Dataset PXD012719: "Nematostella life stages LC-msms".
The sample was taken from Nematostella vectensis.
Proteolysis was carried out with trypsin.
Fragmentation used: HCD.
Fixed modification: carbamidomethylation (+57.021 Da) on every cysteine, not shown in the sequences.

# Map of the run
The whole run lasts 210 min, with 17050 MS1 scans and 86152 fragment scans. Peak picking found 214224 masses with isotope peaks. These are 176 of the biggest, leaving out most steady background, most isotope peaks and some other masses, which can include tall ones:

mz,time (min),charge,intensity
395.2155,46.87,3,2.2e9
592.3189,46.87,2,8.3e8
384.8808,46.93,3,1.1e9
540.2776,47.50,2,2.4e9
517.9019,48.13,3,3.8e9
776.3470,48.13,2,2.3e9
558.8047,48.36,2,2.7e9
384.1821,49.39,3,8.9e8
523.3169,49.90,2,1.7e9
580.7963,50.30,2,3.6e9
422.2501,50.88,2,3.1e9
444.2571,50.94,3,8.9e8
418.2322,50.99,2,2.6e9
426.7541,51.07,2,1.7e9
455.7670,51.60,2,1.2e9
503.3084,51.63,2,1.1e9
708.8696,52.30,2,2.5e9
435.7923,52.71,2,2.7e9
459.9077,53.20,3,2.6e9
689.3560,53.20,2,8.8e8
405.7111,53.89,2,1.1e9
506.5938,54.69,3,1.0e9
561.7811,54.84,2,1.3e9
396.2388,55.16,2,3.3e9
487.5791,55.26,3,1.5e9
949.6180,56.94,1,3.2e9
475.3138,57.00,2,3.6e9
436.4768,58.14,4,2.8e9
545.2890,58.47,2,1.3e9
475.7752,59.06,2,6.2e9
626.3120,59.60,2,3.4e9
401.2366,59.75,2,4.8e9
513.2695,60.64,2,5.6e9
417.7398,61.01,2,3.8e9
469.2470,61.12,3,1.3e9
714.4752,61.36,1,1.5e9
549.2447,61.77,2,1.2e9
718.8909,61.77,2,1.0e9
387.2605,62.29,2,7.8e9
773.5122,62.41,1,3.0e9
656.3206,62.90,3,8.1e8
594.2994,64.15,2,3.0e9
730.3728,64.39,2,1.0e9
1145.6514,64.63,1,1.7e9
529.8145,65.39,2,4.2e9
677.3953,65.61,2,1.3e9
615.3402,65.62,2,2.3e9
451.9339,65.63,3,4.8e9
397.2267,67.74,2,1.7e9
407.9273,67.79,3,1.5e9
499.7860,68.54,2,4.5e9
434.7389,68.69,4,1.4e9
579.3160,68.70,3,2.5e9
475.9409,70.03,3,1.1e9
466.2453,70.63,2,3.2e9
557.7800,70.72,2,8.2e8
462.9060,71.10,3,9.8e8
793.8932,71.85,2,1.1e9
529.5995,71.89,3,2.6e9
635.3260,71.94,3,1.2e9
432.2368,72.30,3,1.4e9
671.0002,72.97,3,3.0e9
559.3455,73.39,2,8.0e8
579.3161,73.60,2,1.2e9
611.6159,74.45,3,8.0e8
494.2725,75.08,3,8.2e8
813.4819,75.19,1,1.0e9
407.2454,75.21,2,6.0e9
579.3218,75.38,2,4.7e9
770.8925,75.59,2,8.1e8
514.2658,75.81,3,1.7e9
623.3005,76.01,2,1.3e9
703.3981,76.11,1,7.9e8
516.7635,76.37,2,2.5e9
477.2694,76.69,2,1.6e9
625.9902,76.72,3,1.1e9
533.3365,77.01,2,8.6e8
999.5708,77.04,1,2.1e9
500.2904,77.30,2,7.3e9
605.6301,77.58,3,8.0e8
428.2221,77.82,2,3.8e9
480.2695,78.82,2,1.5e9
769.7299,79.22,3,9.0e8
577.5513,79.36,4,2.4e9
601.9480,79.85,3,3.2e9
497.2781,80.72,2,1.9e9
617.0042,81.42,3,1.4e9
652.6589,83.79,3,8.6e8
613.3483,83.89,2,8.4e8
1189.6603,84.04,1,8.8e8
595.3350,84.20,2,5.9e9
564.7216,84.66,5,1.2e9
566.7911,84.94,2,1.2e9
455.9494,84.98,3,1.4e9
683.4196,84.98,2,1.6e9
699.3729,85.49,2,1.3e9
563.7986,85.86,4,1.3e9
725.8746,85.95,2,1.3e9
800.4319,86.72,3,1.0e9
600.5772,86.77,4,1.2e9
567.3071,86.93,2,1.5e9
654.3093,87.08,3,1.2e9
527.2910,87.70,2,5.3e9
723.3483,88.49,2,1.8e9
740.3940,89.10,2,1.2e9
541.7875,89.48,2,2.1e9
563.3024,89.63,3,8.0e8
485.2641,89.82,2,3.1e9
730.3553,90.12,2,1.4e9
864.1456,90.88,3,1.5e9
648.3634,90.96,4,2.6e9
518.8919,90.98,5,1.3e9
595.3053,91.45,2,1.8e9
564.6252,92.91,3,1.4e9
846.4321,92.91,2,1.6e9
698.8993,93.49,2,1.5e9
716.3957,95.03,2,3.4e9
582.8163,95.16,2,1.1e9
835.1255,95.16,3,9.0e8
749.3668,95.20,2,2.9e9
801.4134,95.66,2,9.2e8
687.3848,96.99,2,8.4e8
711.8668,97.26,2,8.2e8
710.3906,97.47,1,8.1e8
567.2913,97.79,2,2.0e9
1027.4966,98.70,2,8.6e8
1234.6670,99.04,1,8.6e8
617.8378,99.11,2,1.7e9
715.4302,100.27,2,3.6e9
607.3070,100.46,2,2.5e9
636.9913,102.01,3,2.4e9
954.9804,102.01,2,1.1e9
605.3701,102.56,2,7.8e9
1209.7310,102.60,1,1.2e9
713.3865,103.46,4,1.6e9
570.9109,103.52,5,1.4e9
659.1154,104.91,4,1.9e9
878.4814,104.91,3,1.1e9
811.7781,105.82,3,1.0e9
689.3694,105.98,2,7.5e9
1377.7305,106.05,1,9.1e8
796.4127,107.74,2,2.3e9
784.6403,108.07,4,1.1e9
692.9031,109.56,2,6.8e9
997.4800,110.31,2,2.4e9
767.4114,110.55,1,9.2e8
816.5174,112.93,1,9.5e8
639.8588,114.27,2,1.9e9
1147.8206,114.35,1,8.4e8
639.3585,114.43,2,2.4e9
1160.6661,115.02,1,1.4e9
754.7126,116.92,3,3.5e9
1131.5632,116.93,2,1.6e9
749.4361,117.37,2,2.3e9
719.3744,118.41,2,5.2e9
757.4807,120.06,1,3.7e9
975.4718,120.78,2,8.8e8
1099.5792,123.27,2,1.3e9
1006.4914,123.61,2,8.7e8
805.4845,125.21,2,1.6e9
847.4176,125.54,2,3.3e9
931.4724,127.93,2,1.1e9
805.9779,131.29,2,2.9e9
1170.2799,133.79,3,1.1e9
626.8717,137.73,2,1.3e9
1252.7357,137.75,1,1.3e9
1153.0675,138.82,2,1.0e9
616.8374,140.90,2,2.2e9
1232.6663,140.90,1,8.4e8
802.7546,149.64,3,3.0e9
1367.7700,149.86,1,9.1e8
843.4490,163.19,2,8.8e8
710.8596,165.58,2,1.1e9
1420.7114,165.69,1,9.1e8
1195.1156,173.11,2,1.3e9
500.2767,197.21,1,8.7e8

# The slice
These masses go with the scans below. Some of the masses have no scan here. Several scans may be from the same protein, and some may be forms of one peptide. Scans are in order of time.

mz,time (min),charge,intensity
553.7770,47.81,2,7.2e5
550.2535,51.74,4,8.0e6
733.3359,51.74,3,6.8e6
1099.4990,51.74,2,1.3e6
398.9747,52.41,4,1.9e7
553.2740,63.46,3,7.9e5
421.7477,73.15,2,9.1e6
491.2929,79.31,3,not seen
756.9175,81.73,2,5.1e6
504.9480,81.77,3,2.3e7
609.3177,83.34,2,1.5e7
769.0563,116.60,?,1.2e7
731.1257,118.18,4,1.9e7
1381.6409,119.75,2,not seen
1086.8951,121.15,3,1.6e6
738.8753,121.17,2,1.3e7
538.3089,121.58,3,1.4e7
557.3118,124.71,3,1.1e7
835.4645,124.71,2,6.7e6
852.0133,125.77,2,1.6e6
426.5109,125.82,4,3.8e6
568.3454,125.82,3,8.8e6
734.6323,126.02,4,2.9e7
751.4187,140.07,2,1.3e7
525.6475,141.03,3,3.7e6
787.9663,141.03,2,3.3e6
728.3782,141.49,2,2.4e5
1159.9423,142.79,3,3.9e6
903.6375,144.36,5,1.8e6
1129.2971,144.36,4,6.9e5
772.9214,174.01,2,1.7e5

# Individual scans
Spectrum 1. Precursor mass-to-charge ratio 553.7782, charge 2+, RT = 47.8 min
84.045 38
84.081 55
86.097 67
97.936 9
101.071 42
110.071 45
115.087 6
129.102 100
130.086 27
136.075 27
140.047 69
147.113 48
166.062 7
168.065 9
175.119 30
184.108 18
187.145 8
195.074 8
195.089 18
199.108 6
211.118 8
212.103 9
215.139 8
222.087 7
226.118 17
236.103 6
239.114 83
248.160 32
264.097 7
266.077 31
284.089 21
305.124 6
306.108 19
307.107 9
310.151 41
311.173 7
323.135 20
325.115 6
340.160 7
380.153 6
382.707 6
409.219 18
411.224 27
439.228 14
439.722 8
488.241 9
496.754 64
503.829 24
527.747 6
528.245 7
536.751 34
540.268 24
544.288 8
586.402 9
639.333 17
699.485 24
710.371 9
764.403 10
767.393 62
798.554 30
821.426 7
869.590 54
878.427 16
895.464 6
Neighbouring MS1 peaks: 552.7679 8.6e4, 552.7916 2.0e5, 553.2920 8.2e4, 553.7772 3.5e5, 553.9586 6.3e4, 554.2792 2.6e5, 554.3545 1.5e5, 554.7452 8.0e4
Proposed peptide: NPQGAVEYTK
Match confidence: confident, 99%
Runners-up: nothing close
Protein: DNA polymerase (NEMVEDRAFT_v1g233970, A7RH52)
Marked peaks: 84.05 -> E-H2O immonium, 84.08 -> K-NH3 immonium, 101.07 -> Q immonium, 129.10 -> y1-H2O, 130.09 -> y1-NH3, 136.08 -> Y immonium, 147.11 -> y1, 184.11 -> a2, 195.07 -> b2-NH3, 212.10 -> b2, 248.16 -> y2, 323.14 -> b3-NH3, 340.16 -> b3, 380.15 -> b4-NH3, 411.22 -> y3, 439.23 -> y8-H2O 2+, 488.24 -> y9-NH3 2+, 496.75 -> y9 2+, 540.27 -> y4, 639.33 -> y5, 710.37 -> y6, 767.39 -> y7, 878.43 -> y8-NH3

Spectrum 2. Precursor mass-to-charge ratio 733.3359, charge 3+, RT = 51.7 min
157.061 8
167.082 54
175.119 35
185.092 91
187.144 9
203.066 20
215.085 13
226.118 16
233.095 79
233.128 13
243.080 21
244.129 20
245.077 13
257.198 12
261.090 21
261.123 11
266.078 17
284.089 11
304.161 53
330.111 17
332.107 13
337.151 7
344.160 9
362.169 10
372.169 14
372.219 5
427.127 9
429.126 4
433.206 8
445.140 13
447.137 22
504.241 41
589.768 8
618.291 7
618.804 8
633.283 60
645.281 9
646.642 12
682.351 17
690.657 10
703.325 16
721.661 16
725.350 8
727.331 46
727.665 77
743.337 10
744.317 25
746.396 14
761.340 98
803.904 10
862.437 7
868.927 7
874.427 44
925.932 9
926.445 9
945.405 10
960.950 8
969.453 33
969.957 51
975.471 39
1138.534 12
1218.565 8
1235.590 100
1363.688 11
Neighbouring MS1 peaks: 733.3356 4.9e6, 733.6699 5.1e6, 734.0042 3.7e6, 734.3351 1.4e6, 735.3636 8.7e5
Proposed peptide: EMSDEDKKPYTIQEAEER
Match confidence: confident, 99%
Runners-up: nothing close
Protein: HMG box domain-containing protein (NEMVEDRAFT_v1g185184, A7S3C7)
Marked peaks: 175.12 -> y1, 203.07 -> internal SD, 233.10 -> a2, 233.13 -> internal PY-CO, 243.08 -> b2-H2O, 244.13 -> internal DK, 245.08 -> internal DE, 257.20 -> internal KK, 261.09 -> b2, 261.12 -> internal PY, 304.16 -> y2, 330.11 -> b3-H2O, 332.11 -> internal SDE, 344.16 -> internal PYT-H2O, 362.17 -> internal PYT, 372.17 -> y6-H2O 2+, 433.21 -> y3, 445.14 -> b4-H2O, 447.14 -> internal SDED, 504.24 -> y4, 618.29 -> y10 2+, 633.28 -> y5, 646.64 -> y16 3+, 682.35 -> y11 2+, 727.33 -> precursor-H2O 3+, 727.67 -> precursor-NH3 3+, 743.34 -> y6-H2O, 744.32 -> y6-NH3, 746.40 -> y12 2+, 761.34 -> y6, 803.90 -> y13 2+, 874.43 -> y7, 925.93 -> y15 2+, 945.41 -> b8-H2O, 960.95 -> y16-NH3 2+, 969.45 -> y16 2+, 969.96 -> y16 2+ isotope, 975.47 -> y8, 1138.53 -> y9, 1218.57 -> y10-NH3, 1235.59 -> y10, 1363.69 -> y11

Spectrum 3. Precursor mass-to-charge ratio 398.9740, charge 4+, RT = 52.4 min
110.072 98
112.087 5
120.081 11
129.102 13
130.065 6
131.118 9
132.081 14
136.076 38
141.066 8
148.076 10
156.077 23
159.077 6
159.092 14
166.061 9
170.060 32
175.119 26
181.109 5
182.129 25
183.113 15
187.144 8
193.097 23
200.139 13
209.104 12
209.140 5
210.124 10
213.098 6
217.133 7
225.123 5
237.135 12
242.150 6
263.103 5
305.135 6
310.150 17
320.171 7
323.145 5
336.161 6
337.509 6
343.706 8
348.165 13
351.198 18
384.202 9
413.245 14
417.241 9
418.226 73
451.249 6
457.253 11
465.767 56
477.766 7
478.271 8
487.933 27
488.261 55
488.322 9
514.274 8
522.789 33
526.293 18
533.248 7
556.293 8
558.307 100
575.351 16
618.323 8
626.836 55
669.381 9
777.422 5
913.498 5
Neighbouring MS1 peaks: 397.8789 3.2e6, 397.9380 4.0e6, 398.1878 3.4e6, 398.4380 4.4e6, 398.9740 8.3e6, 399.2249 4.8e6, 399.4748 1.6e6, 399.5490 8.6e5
Proposed peptide: unidentified

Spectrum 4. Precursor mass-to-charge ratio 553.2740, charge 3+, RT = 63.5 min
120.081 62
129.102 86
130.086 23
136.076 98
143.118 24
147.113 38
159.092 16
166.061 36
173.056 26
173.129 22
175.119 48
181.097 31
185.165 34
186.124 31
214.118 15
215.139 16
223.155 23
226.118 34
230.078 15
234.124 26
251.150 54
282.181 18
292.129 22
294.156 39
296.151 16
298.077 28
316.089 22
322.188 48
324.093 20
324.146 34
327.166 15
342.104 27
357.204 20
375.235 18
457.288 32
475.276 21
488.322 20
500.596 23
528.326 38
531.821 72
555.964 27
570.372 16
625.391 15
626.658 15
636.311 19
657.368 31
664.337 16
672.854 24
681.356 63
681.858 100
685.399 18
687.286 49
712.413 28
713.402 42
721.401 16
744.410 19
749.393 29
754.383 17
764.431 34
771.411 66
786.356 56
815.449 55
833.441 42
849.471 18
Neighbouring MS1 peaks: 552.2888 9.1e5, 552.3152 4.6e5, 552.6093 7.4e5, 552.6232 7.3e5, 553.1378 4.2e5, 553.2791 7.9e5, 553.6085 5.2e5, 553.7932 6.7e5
Proposed peptide: RASSAYIHFTSDFR
Match confidence: possible, 55%
Runners-up: nothing close
Protein: HMG box domain-containing protein (NEMVEDRAFT_v1g185184, A7S3C7), if the peptide is right
Marked peaks: 120.08 -> F immonium, 136.08 -> Y immonium, 175.12 -> y1, 322.19 -> y2, 636.31 -> b6, 721.40 -> a7, 749.39 -> b7
Another precursor seems to contribute: HWSFEVVNEAGRPK (3+), giving 147.11 -> y1, 324.15 -> b2, 457.29 -> y4, 528.33 -> y5, 657.37 -> y6, 687.29 -> b5, 771.41 -> y7, 786.36 -> b6

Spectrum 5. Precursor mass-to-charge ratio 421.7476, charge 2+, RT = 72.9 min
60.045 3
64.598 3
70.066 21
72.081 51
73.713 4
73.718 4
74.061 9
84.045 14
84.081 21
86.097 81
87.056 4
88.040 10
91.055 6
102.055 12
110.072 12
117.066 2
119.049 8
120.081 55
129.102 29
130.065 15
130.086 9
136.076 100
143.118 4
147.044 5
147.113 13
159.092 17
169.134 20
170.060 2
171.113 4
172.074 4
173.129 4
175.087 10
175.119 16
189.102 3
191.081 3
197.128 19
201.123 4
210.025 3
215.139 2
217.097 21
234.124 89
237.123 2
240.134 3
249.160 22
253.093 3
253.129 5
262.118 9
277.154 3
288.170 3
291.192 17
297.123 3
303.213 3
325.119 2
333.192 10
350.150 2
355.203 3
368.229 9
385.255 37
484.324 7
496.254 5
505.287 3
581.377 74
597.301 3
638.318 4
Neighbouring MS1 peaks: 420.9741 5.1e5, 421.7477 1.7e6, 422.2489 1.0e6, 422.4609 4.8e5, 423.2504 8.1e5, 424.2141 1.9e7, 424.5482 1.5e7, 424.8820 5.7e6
Proposed peptide: NFPVPLR
Match confidence: probable, 95%
Runners-up: nothing close
Protein: FZ domain-containing protein (NEMVEDRAFT_v1g243916, A7SA89)
Marked peaks: 70.07 -> P immonium, 72.08 -> V immonium, 86.10 -> L/I immonium, 87.06 -> a1, 120.08 -> F immonium, 169.13 -> internal PV-CO, 175.12 -> y1, 197.13 -> internal PV, 234.12 -> a2, 262.12 -> b2, 291.19 -> y5 2+, 368.23 -> y3-NH3, 385.26 -> y3, 484.32 -> y4, 581.38 -> y5

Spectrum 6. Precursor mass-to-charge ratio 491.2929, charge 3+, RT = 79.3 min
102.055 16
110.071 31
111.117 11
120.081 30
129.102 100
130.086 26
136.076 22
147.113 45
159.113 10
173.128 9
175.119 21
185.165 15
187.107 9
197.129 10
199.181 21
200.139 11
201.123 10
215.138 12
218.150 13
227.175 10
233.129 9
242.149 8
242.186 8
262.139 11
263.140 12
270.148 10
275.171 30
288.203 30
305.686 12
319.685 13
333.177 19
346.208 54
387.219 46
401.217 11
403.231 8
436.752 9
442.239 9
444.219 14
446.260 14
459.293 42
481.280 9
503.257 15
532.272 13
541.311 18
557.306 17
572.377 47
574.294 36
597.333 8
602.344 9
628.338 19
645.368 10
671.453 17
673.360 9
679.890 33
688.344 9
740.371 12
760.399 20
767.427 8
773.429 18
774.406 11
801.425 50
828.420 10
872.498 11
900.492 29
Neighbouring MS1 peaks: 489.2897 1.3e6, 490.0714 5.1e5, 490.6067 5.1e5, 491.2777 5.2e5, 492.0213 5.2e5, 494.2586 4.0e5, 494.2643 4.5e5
Proposed peptide: LGDRVPYVIIAGAK
Match confidence: confident, 99%
Runners-up: nothing close
Protein: DNA polymerase (NEMVEDRAFT_v1g233970, A7RH52)
Marked peaks: 129.10 -> y1-H2O, 130.09 -> y1-NH3, 136.08 -> Y immonium, 147.11 -> y1, 200.14 -> y2-H2O, 201.12 -> y2-NH3, 218.15 -> y2, 242.15 -> internal IAG, 275.17 -> y3, 319.69 -> b6 2+, 346.21 -> y4, 401.22 -> b7 2+, 442.24 -> b4, 459.29 -> y5, 541.31 -> b5, 572.38 -> y6, 679.89 -> y13 2+, 773.43 -> a7, 801.43 -> b7, 872.50 -> a8, 900.49 -> b8

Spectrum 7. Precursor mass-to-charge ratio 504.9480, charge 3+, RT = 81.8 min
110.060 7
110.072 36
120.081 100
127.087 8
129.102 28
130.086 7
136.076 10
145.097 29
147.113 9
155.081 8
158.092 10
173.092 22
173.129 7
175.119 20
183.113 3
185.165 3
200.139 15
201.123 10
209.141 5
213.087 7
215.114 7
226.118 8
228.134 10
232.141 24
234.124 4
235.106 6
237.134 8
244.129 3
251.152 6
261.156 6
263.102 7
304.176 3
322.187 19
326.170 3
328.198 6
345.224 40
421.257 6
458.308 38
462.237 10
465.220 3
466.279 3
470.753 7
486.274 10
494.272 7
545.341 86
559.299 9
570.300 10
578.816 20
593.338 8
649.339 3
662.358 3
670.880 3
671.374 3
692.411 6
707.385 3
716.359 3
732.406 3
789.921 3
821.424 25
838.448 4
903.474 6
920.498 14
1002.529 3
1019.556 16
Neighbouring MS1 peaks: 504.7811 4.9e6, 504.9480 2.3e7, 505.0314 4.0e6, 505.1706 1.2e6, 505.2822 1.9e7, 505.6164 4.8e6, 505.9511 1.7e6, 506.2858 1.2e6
Proposed peptide: ATALHVNNFSLLGR
Match confidence: confident, 99%
Runners-up: nothing close
Protein: DNA polymerase (NEMVEDRAFT_v1g233970, A7RH52)
Marked peaks: 110.07 -> H immonium, 120.08 -> F immonium, 145.10 -> a2, 155.08 -> b2-H2O, 158.09 -> y1-NH3, 173.09 -> b2, 173.13 -> internal SL-CO, 175.12 -> y1, 183.11 -> internal SL-H2O, 201.12 -> internal SL, 209.14 -> internal HV-CO, 215.11 -> y2-NH3, 226.12 -> b3-H2O, 232.14 -> y2, 235.11 -> internal FS, 237.13 -> internal HV, 244.13 -> b3, 251.15 -> internal LH, 322.19 -> internal ALH, 328.20 -> y3-NH3, 345.22 -> y3, 421.26 -> internal ALHV, 458.31 -> y4, 462.24 -> internal NFSL, 465.22 -> internal HVNN, 466.28 -> a5, 494.27 -> b5, 545.34 -> y5, 570.30 -> y10-NH3 2+, 578.82 -> y10 2+, 593.34 -> b6, 662.36 -> y12-NH3 2+, 670.88 -> y12 2+, 692.41 -> y6, 707.39 -> b7, 821.42 -> b8, 903.47 -> y8-NH3, 920.50 -> y8, 1002.53 -> y9-NH3, 1019.56 -> y9

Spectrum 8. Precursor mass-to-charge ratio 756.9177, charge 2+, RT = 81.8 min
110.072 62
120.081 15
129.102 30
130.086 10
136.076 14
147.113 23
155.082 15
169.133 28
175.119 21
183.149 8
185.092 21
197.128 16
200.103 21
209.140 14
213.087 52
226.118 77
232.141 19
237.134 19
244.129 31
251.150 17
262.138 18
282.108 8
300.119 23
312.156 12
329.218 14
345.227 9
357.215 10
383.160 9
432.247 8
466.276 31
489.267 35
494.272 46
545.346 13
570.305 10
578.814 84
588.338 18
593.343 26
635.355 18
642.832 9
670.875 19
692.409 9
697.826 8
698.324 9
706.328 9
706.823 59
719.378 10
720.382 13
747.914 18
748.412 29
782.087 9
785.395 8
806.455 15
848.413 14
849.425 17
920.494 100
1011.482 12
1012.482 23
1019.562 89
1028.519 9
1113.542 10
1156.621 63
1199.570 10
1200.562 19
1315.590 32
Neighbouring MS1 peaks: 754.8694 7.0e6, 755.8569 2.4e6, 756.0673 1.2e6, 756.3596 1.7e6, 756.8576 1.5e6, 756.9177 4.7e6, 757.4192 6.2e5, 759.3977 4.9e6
The same neutral mass as scan 7, in a different charge state and at about the same time. Shared peaks include that scan's y2, y3, y5, y6, y8, y9, y10 2+ and y12 2+.
Proposed peptide: ATALHVNNFSLLGR
Match confidence: confident, 99%
Runners-up: nothing close
Protein: DNA polymerase (NEMVEDRAFT_v1g233970, A7RH52)
Marked peaks: 110.07 -> H immonium, 120.08 -> F immonium, 155.08 -> b2-H2O, 175.12 -> y1, 209.14 -> internal HV-CO, 226.12 -> b3-H2O, 232.14 -> y2, 237.13 -> internal HV, 244.13 -> b3, 251.15 -> internal LH, 329.22 -> a4, 345.23 -> y3, 357.22 -> b4, 466.28 -> a5, 494.27 -> b5, 545.35 -> y5, 570.31 -> y10-NH3 2+, 578.81 -> y10 2+, 593.34 -> b6, 635.36 -> y11 2+, 670.88 -> y12 2+, 692.41 -> y6, 747.91 -> precursor-H2O 2+, 748.41 -> precursor-NH3 2+, 806.46 -> y7, 920.49 -> y8, 1019.56 -> y9, 1156.62 -> y10

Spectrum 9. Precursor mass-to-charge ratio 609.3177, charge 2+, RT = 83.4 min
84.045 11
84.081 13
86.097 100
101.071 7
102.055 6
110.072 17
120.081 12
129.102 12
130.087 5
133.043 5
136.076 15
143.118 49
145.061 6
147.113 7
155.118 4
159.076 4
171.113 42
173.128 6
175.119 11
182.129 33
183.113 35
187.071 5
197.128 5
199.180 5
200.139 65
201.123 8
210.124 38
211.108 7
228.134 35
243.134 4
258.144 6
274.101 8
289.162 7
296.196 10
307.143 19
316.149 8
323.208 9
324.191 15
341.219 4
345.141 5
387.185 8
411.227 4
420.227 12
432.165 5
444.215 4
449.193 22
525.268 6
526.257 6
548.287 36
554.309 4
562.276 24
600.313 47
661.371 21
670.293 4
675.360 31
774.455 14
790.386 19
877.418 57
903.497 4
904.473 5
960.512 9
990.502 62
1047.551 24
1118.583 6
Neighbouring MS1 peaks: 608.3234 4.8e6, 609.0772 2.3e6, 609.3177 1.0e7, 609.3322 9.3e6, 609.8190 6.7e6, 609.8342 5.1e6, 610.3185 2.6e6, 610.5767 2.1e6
Proposed peptide: QVISDLLCNR
Match confidence: confident, 99%
Runners-up: nothing close
Protein: DNA polymerase (NEMVEDRAFT_v1g233970, A7RH52)
Marked peaks: 84.05 -> Q-NH3 immonium, 86.10 -> L/I immonium, 101.07 -> a1, 133.04 -> C(cam) immonium, 173.13 -> internal IS-CO, 175.12 -> y1, 183.11 -> internal IS-H2O, 200.14 -> a2, 201.12 -> internal IS, 210.12 -> b2-H2O, 211.11 -> b2-NH3, 228.13 -> b2, 289.16 -> y2, 316.15 -> internal ISD, 323.21 -> b3-H2O, 324.19 -> b3-NH3, 341.22 -> b3, 387.19 -> y6-NH3 2+, 411.23 -> b4-NH3, 432.17 -> y3-NH3, 449.19 -> y3, 525.27 -> b5-H2O, 562.28 -> y4, 600.31 -> precursor-H2O 2+, 675.36 -> y5, 790.39 -> y6, 877.42 -> y7, 990.50 -> y8

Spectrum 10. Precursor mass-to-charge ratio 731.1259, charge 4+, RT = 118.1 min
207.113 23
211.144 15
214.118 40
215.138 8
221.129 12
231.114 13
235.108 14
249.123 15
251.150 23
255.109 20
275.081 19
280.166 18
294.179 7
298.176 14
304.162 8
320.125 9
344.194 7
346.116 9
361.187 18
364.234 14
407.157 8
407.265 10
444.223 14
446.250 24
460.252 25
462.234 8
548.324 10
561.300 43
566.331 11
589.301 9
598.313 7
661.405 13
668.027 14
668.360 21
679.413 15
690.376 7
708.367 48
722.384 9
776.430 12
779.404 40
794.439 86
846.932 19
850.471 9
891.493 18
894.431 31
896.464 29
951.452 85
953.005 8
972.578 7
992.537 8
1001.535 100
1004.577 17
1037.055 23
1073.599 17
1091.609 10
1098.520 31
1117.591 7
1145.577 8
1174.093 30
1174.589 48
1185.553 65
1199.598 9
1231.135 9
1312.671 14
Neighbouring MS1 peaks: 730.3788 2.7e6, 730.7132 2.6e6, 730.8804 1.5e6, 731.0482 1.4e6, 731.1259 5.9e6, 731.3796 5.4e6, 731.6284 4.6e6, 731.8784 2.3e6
Proposed peptide: NVFTLGGCAPIVGSHVLSFDKEADLFK
Match confidence: confident, 99%
Runners-up: nothing close
Protein: DNA polymerase (NEMVEDRAFT_v1g233970, A7RH52)
Marked peaks: 214.12 -> b2, 275.08 -> internal GGC, 294.18 -> y2, 346.12 -> internal GGCA, 361.19 -> b3, 407.27 -> y3, 444.22 -> b4-H2O, 462.23 -> b4, 668.03 -> y18 3+, 668.36 -> y18 3+ isotope, 846.93 -> y15 2+, 850.47 -> y7, 896.46 -> y16 2+, 953.01 -> y17 2+, 992.54 -> y18-H2O 2+, 1001.54 -> y18 2+, 1037.06 -> y19 2+, 1145.58 -> y21 2+, 1174.09 -> y22 2+, 1174.59 -> y22 2+ isotope, 1199.60 -> y10, 1312.67 -> y11

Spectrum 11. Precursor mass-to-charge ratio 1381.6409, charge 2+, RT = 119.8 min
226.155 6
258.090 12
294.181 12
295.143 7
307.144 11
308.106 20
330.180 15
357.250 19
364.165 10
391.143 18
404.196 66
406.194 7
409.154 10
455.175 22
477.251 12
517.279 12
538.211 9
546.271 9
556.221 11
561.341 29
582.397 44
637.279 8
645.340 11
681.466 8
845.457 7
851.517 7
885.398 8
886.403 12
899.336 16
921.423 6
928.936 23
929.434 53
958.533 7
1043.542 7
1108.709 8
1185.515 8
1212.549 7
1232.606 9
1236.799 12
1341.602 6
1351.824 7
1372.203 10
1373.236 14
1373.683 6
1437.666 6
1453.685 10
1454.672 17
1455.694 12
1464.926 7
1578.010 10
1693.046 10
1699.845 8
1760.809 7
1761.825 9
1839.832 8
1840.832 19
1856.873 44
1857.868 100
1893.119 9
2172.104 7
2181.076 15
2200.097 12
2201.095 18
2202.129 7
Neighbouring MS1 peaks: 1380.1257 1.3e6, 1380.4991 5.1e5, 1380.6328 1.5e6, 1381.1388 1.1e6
Proposed peptide: FFCFTSLPPCNSNNDLTVQLPCK with an M+3 precursor
Match confidence: possible, 55%
Runners-up: FFCFTSLPPCNSNN(deam)DLTVQLPCK with an M+2 precursor [unlikely, 10%]; FFCFTSLPPCN(deam)SNNDLTVQLPCK with an M+2 precursor [unlikely, 10%]; FFCFTSLPPCNSN(deam)NDLTVQLPCK with an M+2 precursor [unlikely, 10%]
Either deamidation, or the instrument picked a heavier isotope.
Protein: FZ domain-containing protein (NEMVEDRAFT_v1g243916, A7SA89)
Marked peaks, assuming the first: 295.14 -> b2, 307.14 -> y2, 391.14 -> internal CFT-H2O, 404.20 -> y3, 409.15 -> internal CFT, 455.18 -> b3, 517.28 -> y4, 556.22 -> internal FCFT, 645.34 -> y5, 845.46 -> y7, 885.40 -> b7-H2O, 886.40 -> b7-H2O isotope, 928.94 -> y16 2+, 929.43 -> y16 2+ isotope, 958.53 -> y8, 1839.83 -> y16-NH3, 1840.83 -> y16-NH3 isotope, 1856.87 -> y16, 1857.87 -> y16 isotope

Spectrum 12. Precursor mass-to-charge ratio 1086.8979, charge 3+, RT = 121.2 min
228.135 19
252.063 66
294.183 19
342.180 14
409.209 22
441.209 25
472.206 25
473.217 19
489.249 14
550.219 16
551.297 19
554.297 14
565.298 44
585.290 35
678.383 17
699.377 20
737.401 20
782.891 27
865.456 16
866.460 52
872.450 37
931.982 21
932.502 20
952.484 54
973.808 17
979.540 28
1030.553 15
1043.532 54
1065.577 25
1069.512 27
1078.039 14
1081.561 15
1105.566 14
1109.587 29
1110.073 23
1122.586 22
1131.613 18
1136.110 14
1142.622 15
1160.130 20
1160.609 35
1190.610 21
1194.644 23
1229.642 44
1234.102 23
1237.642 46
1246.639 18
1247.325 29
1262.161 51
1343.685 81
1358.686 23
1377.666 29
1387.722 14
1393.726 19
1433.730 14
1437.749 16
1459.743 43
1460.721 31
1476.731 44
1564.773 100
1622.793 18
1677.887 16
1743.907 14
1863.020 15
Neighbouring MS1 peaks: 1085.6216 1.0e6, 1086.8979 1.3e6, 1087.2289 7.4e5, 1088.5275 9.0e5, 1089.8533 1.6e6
Proposed peptide: ISANSVYGFTGAQVGKLPCLEISQSVTAFGR with an M+1 precursor
Match confidence: probable, 90%
Runners-up: nothing close
Protein: DNA polymerase (NEMVEDRAFT_v1g233970, A7RH52)
Marked peaks: 551.30 -> y5, 554.30 -> b6-H2O, 737.40 -> y7, 782.89 -> y14 2+, 865.46 -> y8, 866.46 -> y8 isotope, 931.98 -> y17 2+, 952.48 -> y9, 1065.58 -> y10, 1109.59 -> y21 2+, 1160.13 -> y22 2+, 1262.16 -> y24 2+, 1343.69 -> y25 2+, 1377.67 -> b14-H2O, 1564.77 -> y14, 1677.89 -> y15

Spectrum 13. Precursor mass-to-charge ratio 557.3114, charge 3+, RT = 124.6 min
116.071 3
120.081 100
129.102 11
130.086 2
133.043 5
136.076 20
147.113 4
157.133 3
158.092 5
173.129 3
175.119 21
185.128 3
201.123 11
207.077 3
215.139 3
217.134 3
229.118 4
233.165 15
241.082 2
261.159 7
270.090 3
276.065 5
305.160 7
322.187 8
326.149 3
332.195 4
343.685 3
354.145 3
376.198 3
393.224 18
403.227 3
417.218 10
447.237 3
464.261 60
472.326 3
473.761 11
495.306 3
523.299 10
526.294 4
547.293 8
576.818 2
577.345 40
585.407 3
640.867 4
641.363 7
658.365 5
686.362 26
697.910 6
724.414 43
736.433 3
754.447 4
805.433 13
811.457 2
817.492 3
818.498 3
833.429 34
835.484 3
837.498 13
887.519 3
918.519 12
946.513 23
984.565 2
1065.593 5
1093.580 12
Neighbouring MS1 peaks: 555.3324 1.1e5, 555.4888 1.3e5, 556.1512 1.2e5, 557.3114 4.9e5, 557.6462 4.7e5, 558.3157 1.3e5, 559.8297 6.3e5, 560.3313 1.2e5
Proposed peptide: RPPTAYFLFLAAFR
Match confidence: confident, 99%
Runners-up: nothing close
Protein: HMG box domain-containing protein (NEMVEDRAFT_v1g185184, A7S3C7)
Marked peaks: 120.08 -> F immonium, 136.08 -> Y immonium, 157.13 -> internal LA-CO, 158.09 -> y1-NH3, 175.12 -> y1, 185.13 -> internal LA, 233.17 -> internal FL-CO, 261.16 -> internal FL, 305.16 -> y2-NH3, 322.19 -> y2, 332.20 -> internal FLA, 343.69 -> b6 2+, 376.20 -> y3-NH3, 393.22 -> y3, 417.22 -> b7 2+, 447.24 -> y4-NH3, 464.26 -> y4, 473.76 -> b8 2+, 495.31 -> a5, 523.30 -> b5, 547.29 -> b9 2+, 577.35 -> y5, 658.37 -> a6, 686.36 -> b6, 724.41 -> y6, 805.43 -> a7, 833.43 -> b7, 837.50 -> y7, 918.52 -> a8, 946.51 -> b8, 984.57 -> y8, 1065.59 -> a9, 1093.58 -> b9

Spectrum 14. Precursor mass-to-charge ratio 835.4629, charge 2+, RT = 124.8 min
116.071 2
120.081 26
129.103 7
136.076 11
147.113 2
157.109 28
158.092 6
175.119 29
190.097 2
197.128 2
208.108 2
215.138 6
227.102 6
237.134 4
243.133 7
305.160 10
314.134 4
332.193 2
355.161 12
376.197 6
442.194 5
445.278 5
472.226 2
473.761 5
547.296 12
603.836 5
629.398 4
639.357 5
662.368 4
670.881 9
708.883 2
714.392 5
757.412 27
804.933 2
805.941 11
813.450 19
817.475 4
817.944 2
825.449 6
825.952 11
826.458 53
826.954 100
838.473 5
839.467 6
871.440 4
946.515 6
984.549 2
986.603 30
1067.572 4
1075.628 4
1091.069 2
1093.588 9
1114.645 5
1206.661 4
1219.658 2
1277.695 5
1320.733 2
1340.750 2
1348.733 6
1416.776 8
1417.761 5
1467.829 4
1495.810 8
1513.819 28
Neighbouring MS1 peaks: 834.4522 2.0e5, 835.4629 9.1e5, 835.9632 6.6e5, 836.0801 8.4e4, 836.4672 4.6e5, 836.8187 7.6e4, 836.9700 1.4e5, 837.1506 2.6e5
The same neutral mass as scan 13, in a different charge state and at about the same time. Shared peaks include scan 13's b8, b8 2+, b9, b9 2+ and y1.
Proposed peptide: RPPTAYFLFLAAFR
Match confidence: confident, 99%
Runners-up: nothing close
Protein: HMG box domain-containing protein (NEMVEDRAFT_v1g185184, A7S3C7)
Marked peaks: 120.08 -> F immonium, 136.08 -> Y immonium, 157.11 -> y1-H2O, 158.09 -> y1-NH3, 175.12 -> y1, 237.13 -> b2-NH3, 305.16 -> y2-NH3, 376.20 -> y3-NH3, 445.28 -> internal LFLA, 473.76 -> b8 2+, 547.30 -> b9 2+, 603.84 -> b10 2+, 639.36 -> b11 2+, 708.88 -> y12 2+, 757.41 -> y13 2+, 826.46 -> precursor-H2O 2+, 826.95 -> precursor-NH3 2+, 946.52 -> b8, 1093.59 -> b9, 1206.66 -> b10, 1277.70 -> b11, 1348.73 -> b12, 1416.78 -> y12, 1495.81 -> b13, 1513.82 -> y13

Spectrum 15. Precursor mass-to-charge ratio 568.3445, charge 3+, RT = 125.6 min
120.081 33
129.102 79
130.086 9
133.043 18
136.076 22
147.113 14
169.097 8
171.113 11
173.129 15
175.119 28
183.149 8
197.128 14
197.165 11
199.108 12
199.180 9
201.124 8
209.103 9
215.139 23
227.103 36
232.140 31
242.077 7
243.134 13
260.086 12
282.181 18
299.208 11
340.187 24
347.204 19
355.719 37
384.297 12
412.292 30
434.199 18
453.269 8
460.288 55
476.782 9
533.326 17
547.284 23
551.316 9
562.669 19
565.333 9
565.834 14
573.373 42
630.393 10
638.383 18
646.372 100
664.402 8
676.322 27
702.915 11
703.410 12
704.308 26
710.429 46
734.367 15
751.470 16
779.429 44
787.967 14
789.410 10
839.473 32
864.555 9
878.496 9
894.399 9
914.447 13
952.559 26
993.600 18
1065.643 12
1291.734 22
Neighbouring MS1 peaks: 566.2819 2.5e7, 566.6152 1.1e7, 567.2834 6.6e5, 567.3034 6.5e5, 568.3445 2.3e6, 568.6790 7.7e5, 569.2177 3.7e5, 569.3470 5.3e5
Proposed peptide: KGLLPEILEHLLTAR
Match confidence: confident, 99%
Runners-up: nothing close
Protein: DNA polymerase (NEMVEDRAFT_v1g233970, A7RH52)
Marked peaks: 169.10 -> b2-NH3, 171.11 -> internal GL, 175.12 -> y1, 197.13 -> internal LT-H2O, 199.11 -> internal PE-CO, 215.14 -> internal LT, 227.10 -> internal PE, 243.13 -> internal EI, 282.18 -> b3-NH3, 299.21 -> b3, 340.19 -> internal LPE, 347.20 -> y3, 355.72 -> y6 2+, 384.30 -> a4, 412.29 -> b4, 453.27 -> internal LLPE, 460.29 -> y4, 476.78 -> y8 2+, 533.33 -> y9 2+, 562.67 -> precursor-NH3 3+, 565.83 -> b10 2+, 573.37 -> y5, 638.38 -> b6, 646.37 -> y11 2+, 702.92 -> y12 2+, 710.43 -> y6, 751.47 -> b7, 787.97 -> y14 2+, 839.47 -> y7, 864.56 -> b8, 952.56 -> y8, 993.60 -> b9, 1065.64 -> y9, 1291.73 -> y11

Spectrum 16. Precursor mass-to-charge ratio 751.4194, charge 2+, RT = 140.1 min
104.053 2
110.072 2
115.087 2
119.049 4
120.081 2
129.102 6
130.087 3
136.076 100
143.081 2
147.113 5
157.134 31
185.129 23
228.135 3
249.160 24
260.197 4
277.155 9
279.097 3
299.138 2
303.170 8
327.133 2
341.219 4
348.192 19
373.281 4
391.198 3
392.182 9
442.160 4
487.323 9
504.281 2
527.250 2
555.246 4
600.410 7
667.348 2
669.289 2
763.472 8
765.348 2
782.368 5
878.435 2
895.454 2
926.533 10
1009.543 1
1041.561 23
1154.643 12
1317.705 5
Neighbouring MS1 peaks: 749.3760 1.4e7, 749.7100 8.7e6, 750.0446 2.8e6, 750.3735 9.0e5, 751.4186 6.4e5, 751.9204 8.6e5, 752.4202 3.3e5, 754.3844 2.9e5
Proposed peptide: ALYLDYYLNLLK
Match confidence: confident, 99%
Runners-up: nothing close
Protein: FZ domain-containing protein (NEMVEDRAFT_v1g243916, A7SA89)
Marked peaks: 129.10 -> y1-H2O, 130.09 -> y1-NH3, 136.08 -> Y immonium, 147.11 -> y1, 157.13 -> a2, 185.13 -> b2, 228.14 -> internal LN, 249.16 -> internal LY-CO, 260.20 -> y2, 277.16 -> internal LY, 279.10 -> internal DY, 299.14 -> internal YY-CO, 327.13 -> internal YY, 341.22 -> internal LNL, 348.19 -> b3, 373.28 -> y3, 391.20 -> internal YLN, 392.18 -> internal YLD, 442.16 -> internal DYY, 487.32 -> y4, 504.28 -> internal YLNL, 555.25 -> internal YLDY, 600.41 -> y5, 763.47 -> y6, 926.53 -> y7, 1041.56 -> y8, 1154.64 -> y9, 1317.71 -> y10

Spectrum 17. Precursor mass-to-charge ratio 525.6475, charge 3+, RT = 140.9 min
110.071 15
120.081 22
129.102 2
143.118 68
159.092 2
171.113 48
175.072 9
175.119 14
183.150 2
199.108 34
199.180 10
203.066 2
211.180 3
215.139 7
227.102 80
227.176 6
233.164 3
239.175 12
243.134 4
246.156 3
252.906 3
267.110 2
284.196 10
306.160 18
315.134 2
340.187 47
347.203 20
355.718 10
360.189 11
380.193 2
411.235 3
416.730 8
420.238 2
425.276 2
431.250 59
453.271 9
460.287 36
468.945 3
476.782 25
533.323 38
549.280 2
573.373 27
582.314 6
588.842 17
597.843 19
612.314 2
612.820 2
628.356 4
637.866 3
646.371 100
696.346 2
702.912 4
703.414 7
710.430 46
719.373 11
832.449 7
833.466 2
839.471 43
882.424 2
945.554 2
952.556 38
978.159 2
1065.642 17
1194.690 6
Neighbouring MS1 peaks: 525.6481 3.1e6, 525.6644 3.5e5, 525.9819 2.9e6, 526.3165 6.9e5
Compared with scan 15, the neutral mass is about 128.09 Da lighter. The peaks in common include that scan's y6 2+, y7, y8, y8 2+, y9, y9 2+, y11 2+ and y12 2+. Moved by the same mass: scan 15's b3 to 171.11 (b2 here), b4 to 284.20 (b3 here).
Proposed peptide: GLLPEILEHLLTAR
Match confidence: confident, 99%
Runners-up: nothing close
Protein: DNA polymerase (NEMVEDRAFT_v1g233970, A7RH52)
Marked peaks: 110.07 -> H immonium, 143.12 -> a2, 171.11 -> b2, 175.12 -> y1, 199.11 -> internal PE-CO, 199.18 -> internal LL-CO, 215.14 -> internal LT, 227.10 -> internal PE, 227.18 -> internal LL, 243.13 -> internal EI, 246.16 -> y2, 267.11 -> internal EH, 284.20 -> b3, 340.19 -> internal LPE, 347.20 -> y3, 355.72 -> y6 2+, 380.19 -> internal LEH, 411.24 -> y7-H2O 2+, 420.24 -> y7 2+, 431.25 -> y11 3+, 453.27 -> internal LLPE, 460.29 -> y4, 468.95 -> y12 3+, 476.78 -> y8 2+, 533.32 -> y9 2+, 573.37 -> y5, 582.31 -> internal PEILE, 588.84 -> y10-H2O 2+, 597.84 -> y10 2+, 646.37 -> y11 2+, 702.91 -> y12 2+, 710.43 -> y6, 719.37 -> internal PEILEH, 839.47 -> y7, 952.56 -> y8, 1065.64 -> y9, 1194.69 -> y10

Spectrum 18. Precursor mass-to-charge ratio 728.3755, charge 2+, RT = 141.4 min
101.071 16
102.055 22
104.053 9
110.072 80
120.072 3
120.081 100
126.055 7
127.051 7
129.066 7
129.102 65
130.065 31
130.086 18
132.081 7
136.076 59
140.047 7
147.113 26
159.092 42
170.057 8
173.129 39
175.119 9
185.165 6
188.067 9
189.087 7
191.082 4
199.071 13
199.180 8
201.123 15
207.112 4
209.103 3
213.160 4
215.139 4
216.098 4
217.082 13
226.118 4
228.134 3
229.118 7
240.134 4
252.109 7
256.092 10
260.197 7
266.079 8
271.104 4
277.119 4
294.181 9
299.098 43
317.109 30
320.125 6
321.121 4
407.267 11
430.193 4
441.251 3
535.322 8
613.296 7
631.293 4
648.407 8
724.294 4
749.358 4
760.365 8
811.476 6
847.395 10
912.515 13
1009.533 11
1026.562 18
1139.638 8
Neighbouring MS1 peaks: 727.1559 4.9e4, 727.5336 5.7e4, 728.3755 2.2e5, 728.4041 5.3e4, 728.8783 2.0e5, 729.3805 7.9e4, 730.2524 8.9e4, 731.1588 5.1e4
Proposed peptide: (carb)-GSELNTYLQFLK
Match confidence: likely, 80%
Runners-up: nothing close
Protein: FZ domain-containing protein (NEMVEDRAFT_v1g243916, A7SA89), if the peptide is right
Marked peaks: 101.07 -> Q immonium, 102.06 -> E immonium, 120.08 -> F immonium, 129.10 -> y1-H2O, 130.09 -> y1-NH3, 136.08 -> Y immonium, 147.11 -> y1, 170.06 -> b2-H2O, 188.07 -> b2, 189.09 -> internal SE-CO, 199.07 -> internal SE-H2O, 216.10 -> internal NT, 217.08 -> internal SE, 228.13 -> internal LN, 260.20 -> y2, 299.10 -> b3-H2O, 317.11 -> b3, 407.27 -> y3, 430.19 -> b4, 535.32 -> y4, 648.41 -> y5, 811.48 -> y6, 912.52 -> y7, 1009.53 -> y8-NH3, 1026.56 -> y8, 1139.64 -> y9

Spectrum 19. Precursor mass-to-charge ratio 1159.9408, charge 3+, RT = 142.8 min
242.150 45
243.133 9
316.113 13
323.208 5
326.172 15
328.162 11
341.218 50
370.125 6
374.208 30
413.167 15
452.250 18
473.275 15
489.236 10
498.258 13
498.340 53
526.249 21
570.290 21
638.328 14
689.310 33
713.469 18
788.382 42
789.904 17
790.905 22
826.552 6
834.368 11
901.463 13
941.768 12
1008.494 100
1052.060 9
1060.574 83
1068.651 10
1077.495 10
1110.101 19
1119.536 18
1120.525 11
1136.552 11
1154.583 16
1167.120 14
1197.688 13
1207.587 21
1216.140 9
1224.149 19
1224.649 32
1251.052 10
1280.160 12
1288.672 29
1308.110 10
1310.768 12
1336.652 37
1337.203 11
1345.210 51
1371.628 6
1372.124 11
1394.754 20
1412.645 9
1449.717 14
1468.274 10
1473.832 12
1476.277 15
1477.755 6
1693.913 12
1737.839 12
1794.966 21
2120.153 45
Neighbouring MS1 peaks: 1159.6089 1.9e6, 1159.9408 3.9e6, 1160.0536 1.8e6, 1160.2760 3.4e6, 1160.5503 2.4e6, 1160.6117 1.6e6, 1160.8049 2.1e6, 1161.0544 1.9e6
Proposed peptide: AEDPIYVLENNVPIDTGYYLENQLSKPLLR with an M+1 precursor
Match confidence: confident, 99%
Runners-up: nothing close
Protein: DNA polymerase (NEMVEDRAFT_v1g233970, A7RH52)
Marked peaks: 242.15 -> internal QL, 243.13 -> internal LE, 316.11 -> b3, 326.17 -> internal DPI, 328.16 -> internal NNV, 374.21 -> internal PIY, 413.17 -> b4, 473.28 -> internal PIYV, 489.24 -> internal DPIY, 498.26 -> a5, 498.34 -> y4, 526.25 -> b5, 689.31 -> b6, 713.47 -> y6, 788.38 -> b7, 826.55 -> y7, 901.46 -> b8, 1052.06 -> y18-NH3 2+, 1060.57 -> y18 2+, 1068.65 -> y9, 1110.10 -> y19 2+, 1167.12 -> y20 2+, 1197.69 -> y10, 1224.15 -> y21 2+, 1224.65 -> y21 2+ isotope, 1280.16 -> y22-NH3 2+, 1288.67 -> y22 2+, 1310.77 -> y11, 1345.21 -> y23 2+, 1394.75 -> y24 2+, 1473.83 -> y12, 1476.28 -> y25 2+, 1693.91 -> y14, 1794.97 -> y15, 2120.15 -> y18

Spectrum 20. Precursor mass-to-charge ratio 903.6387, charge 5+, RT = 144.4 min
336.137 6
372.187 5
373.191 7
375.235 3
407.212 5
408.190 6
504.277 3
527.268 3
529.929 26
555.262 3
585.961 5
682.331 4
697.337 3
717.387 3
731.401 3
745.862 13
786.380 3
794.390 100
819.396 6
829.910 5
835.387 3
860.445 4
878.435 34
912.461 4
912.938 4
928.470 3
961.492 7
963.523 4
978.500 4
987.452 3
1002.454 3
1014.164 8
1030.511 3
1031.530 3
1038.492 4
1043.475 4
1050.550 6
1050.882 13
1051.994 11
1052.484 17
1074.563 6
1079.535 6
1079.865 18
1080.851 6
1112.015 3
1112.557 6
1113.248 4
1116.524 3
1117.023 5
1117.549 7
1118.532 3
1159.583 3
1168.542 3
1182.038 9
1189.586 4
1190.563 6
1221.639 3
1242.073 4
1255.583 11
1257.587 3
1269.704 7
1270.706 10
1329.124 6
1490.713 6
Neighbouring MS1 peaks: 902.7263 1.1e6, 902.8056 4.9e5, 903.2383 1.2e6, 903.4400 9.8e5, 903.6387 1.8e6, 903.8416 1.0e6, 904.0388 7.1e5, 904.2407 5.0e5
Proposed peptide: MFGVTMDGNSVLCHIHGFVPYFFVPAPPGFQEIHCSLFR with an M+3 precursor
Match confidence: probable, 90%
Runners-up: nothing close
Protein: DNA polymerase (NEMVEDRAFT_v1g233970, A7RH52)
Marked peaks: 336.14 -> b3, 373.19 -> internal VLC, 408.19 -> internal PYF, 529.93 -> y13 3+, 555.26 -> internal PYFF, 585.96 -> y15 3+, 682.33 -> y5, 697.34 -> y11 2+, 745.86 -> y12 2+, 794.39 -> y13 2+, 819.40 -> y6, 829.91 -> y14 2+, 878.44 -> y15 2+, 1002.45 -> b18 2+, 1043.48 -> b19-NH3 2+, 1051.99 -> b19 2+, 1182.04 -> b21 2+, 1189.59 -> y9, 1255.58 -> b22 2+, 1329.12 -> b23 2+, 1490.71 -> y12

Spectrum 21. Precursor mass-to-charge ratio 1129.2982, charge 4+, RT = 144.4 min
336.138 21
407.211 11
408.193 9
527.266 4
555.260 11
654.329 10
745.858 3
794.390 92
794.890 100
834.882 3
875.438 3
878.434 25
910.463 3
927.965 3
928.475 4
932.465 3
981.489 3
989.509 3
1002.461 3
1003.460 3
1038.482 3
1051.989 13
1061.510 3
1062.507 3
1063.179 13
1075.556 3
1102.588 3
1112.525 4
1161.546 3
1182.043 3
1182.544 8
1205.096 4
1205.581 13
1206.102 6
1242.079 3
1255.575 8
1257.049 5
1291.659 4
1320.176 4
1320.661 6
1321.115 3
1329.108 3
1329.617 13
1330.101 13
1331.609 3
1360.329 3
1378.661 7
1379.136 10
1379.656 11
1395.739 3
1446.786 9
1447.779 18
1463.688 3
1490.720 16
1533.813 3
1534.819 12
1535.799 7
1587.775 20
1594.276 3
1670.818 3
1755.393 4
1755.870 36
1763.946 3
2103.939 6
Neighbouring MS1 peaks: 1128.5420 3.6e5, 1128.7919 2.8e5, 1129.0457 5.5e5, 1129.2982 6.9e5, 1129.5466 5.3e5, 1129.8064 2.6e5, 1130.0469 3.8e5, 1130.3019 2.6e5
Proposed peptide: MFGVTMDGNSVLCHIHGFVPYFFVPAPPGFQEIHCSLFR with an M+3 precursor
Match confidence: probable, 90%
Runners-up: nothing close
Protein: DNA polymerase (NEMVEDRAFT_v1g233970, A7RH52)
Marked peaks: 336.14 -> b3, 408.19 -> internal PYF, 555.26 -> internal PYFF, 654.33 -> internal PYFFV, 745.86 -> y12 2+, 794.39 -> y13 2+, 794.89 -> y13 2+ isotope, 878.43 -> y15 2+, 927.97 -> y16 2+, 932.47 -> y7, 1002.46 -> b18 2+, 1051.99 -> b19 2+, 1061.51 -> y8, 1062.51 -> y8 isotope, 1182.04 -> b21 2+, 1182.54 -> b21 2+ isotope, 1205.10 -> y20 2+, 1255.58 -> b22 2+, 1329.11 -> b23 2+, 1329.62 -> b23 2+ isotope, 1378.66 -> b24 2+, 1490.72 -> y12, 1587.78 -> y13, 1755.87 -> y15

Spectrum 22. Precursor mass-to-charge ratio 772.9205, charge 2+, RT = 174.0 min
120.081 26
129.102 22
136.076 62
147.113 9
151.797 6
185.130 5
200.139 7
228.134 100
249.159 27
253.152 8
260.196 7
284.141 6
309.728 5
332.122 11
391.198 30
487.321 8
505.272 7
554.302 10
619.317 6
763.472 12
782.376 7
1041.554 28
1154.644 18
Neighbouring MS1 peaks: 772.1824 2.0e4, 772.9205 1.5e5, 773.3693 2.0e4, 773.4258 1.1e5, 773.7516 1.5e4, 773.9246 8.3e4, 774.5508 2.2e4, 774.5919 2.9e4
Relative to scan 16, the neutral mass is about 43.00 Da heavier. Shared peaks include that scan's y1, y2, y4, y6, y8 and y9. Moved by the same mass: that scan's b2 to 228.13, b3 to 391.20.
Proposed peptide: (carb)-ALYLDYYLNLLK
Match confidence: probable, 85%
Runners-up: nothing close
Protein: FZ domain-containing protein (NEMVEDRAFT_v1g243916, A7SA89)
Marked peaks: 129.10 -> y1-H2O, 136.08 -> Y immonium, 147.11 -> y1, 200.14 -> a2, 228.13 -> b2, 260.20 -> y2, 391.20 -> b3, 487.32 -> y4, 763.47 -> y6, 782.38 -> b6, 1041.55 -> y8, 1154.64 -> y9

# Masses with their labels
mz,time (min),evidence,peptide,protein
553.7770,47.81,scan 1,NPQGAVEYTK,DNA polymerase (A7RH52)
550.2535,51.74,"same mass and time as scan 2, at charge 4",EMSDEDKKPYTIQEAEER,HMG box domain-containing protein (A7S3C7)
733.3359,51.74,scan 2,EMSDEDKKPYTIQEAEER,HMG box domain-containing protein (A7S3C7)
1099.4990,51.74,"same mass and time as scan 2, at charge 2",EMSDEDKKPYTIQEAEER,HMG box domain-containing protein (A7S3C7)
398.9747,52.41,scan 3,unknown,-
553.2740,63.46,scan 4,RASSAYIHFTSDFR (uncertain),"HMG box domain-containing protein (A7S3C7), if the peptide is right"
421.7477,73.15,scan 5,NFPVPLR,FZ domain-containing protein (A7SA89)
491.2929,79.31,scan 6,LGDRVPYVIIAGAK,DNA polymerase (A7RH52)
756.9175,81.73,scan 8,ATALHVNNFSLLGR,DNA polymerase (A7RH52)
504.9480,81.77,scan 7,ATALHVNNFSLLGR,DNA polymerase (A7RH52)
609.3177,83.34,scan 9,QVISDLLCNR,DNA polymerase (A7RH52)
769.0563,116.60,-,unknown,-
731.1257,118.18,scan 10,NVFTLGGCAPIVGSHVLSFDKEADLFK,DNA polymerase (A7RH52)
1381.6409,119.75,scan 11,FFCFTSLPPCNSNNDLTVQLPCK with an M+3 precursor (uncertain),FZ domain-containing protein (A7SA89)
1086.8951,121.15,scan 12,ISANSVYGFTGAQVGKLPCLEISQSVTAFGR with an M+1 precursor,DNA polymerase (A7RH52)
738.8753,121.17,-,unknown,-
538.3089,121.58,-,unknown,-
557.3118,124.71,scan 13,RPPTAYFLFLAAFR,HMG box domain-containing protein (A7S3C7)
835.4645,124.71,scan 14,RPPTAYFLFLAAFR,HMG box domain-containing protein (A7S3C7)
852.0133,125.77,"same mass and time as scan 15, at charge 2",KGLLPEILEHLLTAR,DNA polymerase (A7RH52)
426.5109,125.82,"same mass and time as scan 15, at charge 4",KGLLPEILEHLLTAR,DNA polymerase (A7RH52)
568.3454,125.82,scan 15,KGLLPEILEHLLTAR,DNA polymerase (A7RH52)
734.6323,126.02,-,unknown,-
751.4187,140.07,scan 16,ALYLDYYLNLLK,FZ domain-containing protein (A7SA89)
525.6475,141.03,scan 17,GLLPEILEHLLTAR,DNA polymerase (A7RH52)
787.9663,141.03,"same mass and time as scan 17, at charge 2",GLLPEILEHLLTAR,DNA polymerase (A7RH52)
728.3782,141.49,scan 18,(carb)-GSELNTYLQFLK (uncertain),"FZ domain-containing protein (A7SA89), if the peptide is right"
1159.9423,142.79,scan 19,AEDPIYVLENNVPIDTGYYLENQLSKPLLR with an M+1 precursor,DNA polymerase (A7RH52)
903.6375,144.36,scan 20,MFGVTMDGNSVLCHIHGFVPYFFVPAPPGFQEIHCSLFR with an M+3 precursor,DNA polymerase (A7RH52)
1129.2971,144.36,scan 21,MFGVTMDGNSVLCHIHGFVPYFFVPAPPGFQEIHCSLFR with an M+3 precursor,DNA polymerase (A7RH52)
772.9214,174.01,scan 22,(carb)-ALYLDYYLNLLK,FZ domain-containing protein (A7SA89)

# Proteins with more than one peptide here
- Scans 1, 6, 7, 8, 9, 10, 12, 15, 17, 19, 20 and 21: 10 peptides of DNA polymerase (NEMVEDRAFT_v1g233970, A7RH52). These scans cover residues 106-144, 343-369, 400-413, 641-655, 683-713, 843-862, 905-918 and 926-955 of its 1092 residues.
- Scans 2, 13 and 14: 2 peptides of HMG box domain-containing protein (NEMVEDRAFT_v1g185184, A7S3C7). These scans cover residues 147-160 and 184-201 of its 264 residues. Scan 4 may belong here too.
- Scans 5, 11, 16 and 22: 3 peptides of FZ domain-containing protein (NEMVEDRAFT_v1g243916, A7SA89). These scans cover residues 345-356, 492-514 and 556-562 of its 1276 residues. Scan 18 may belong here too.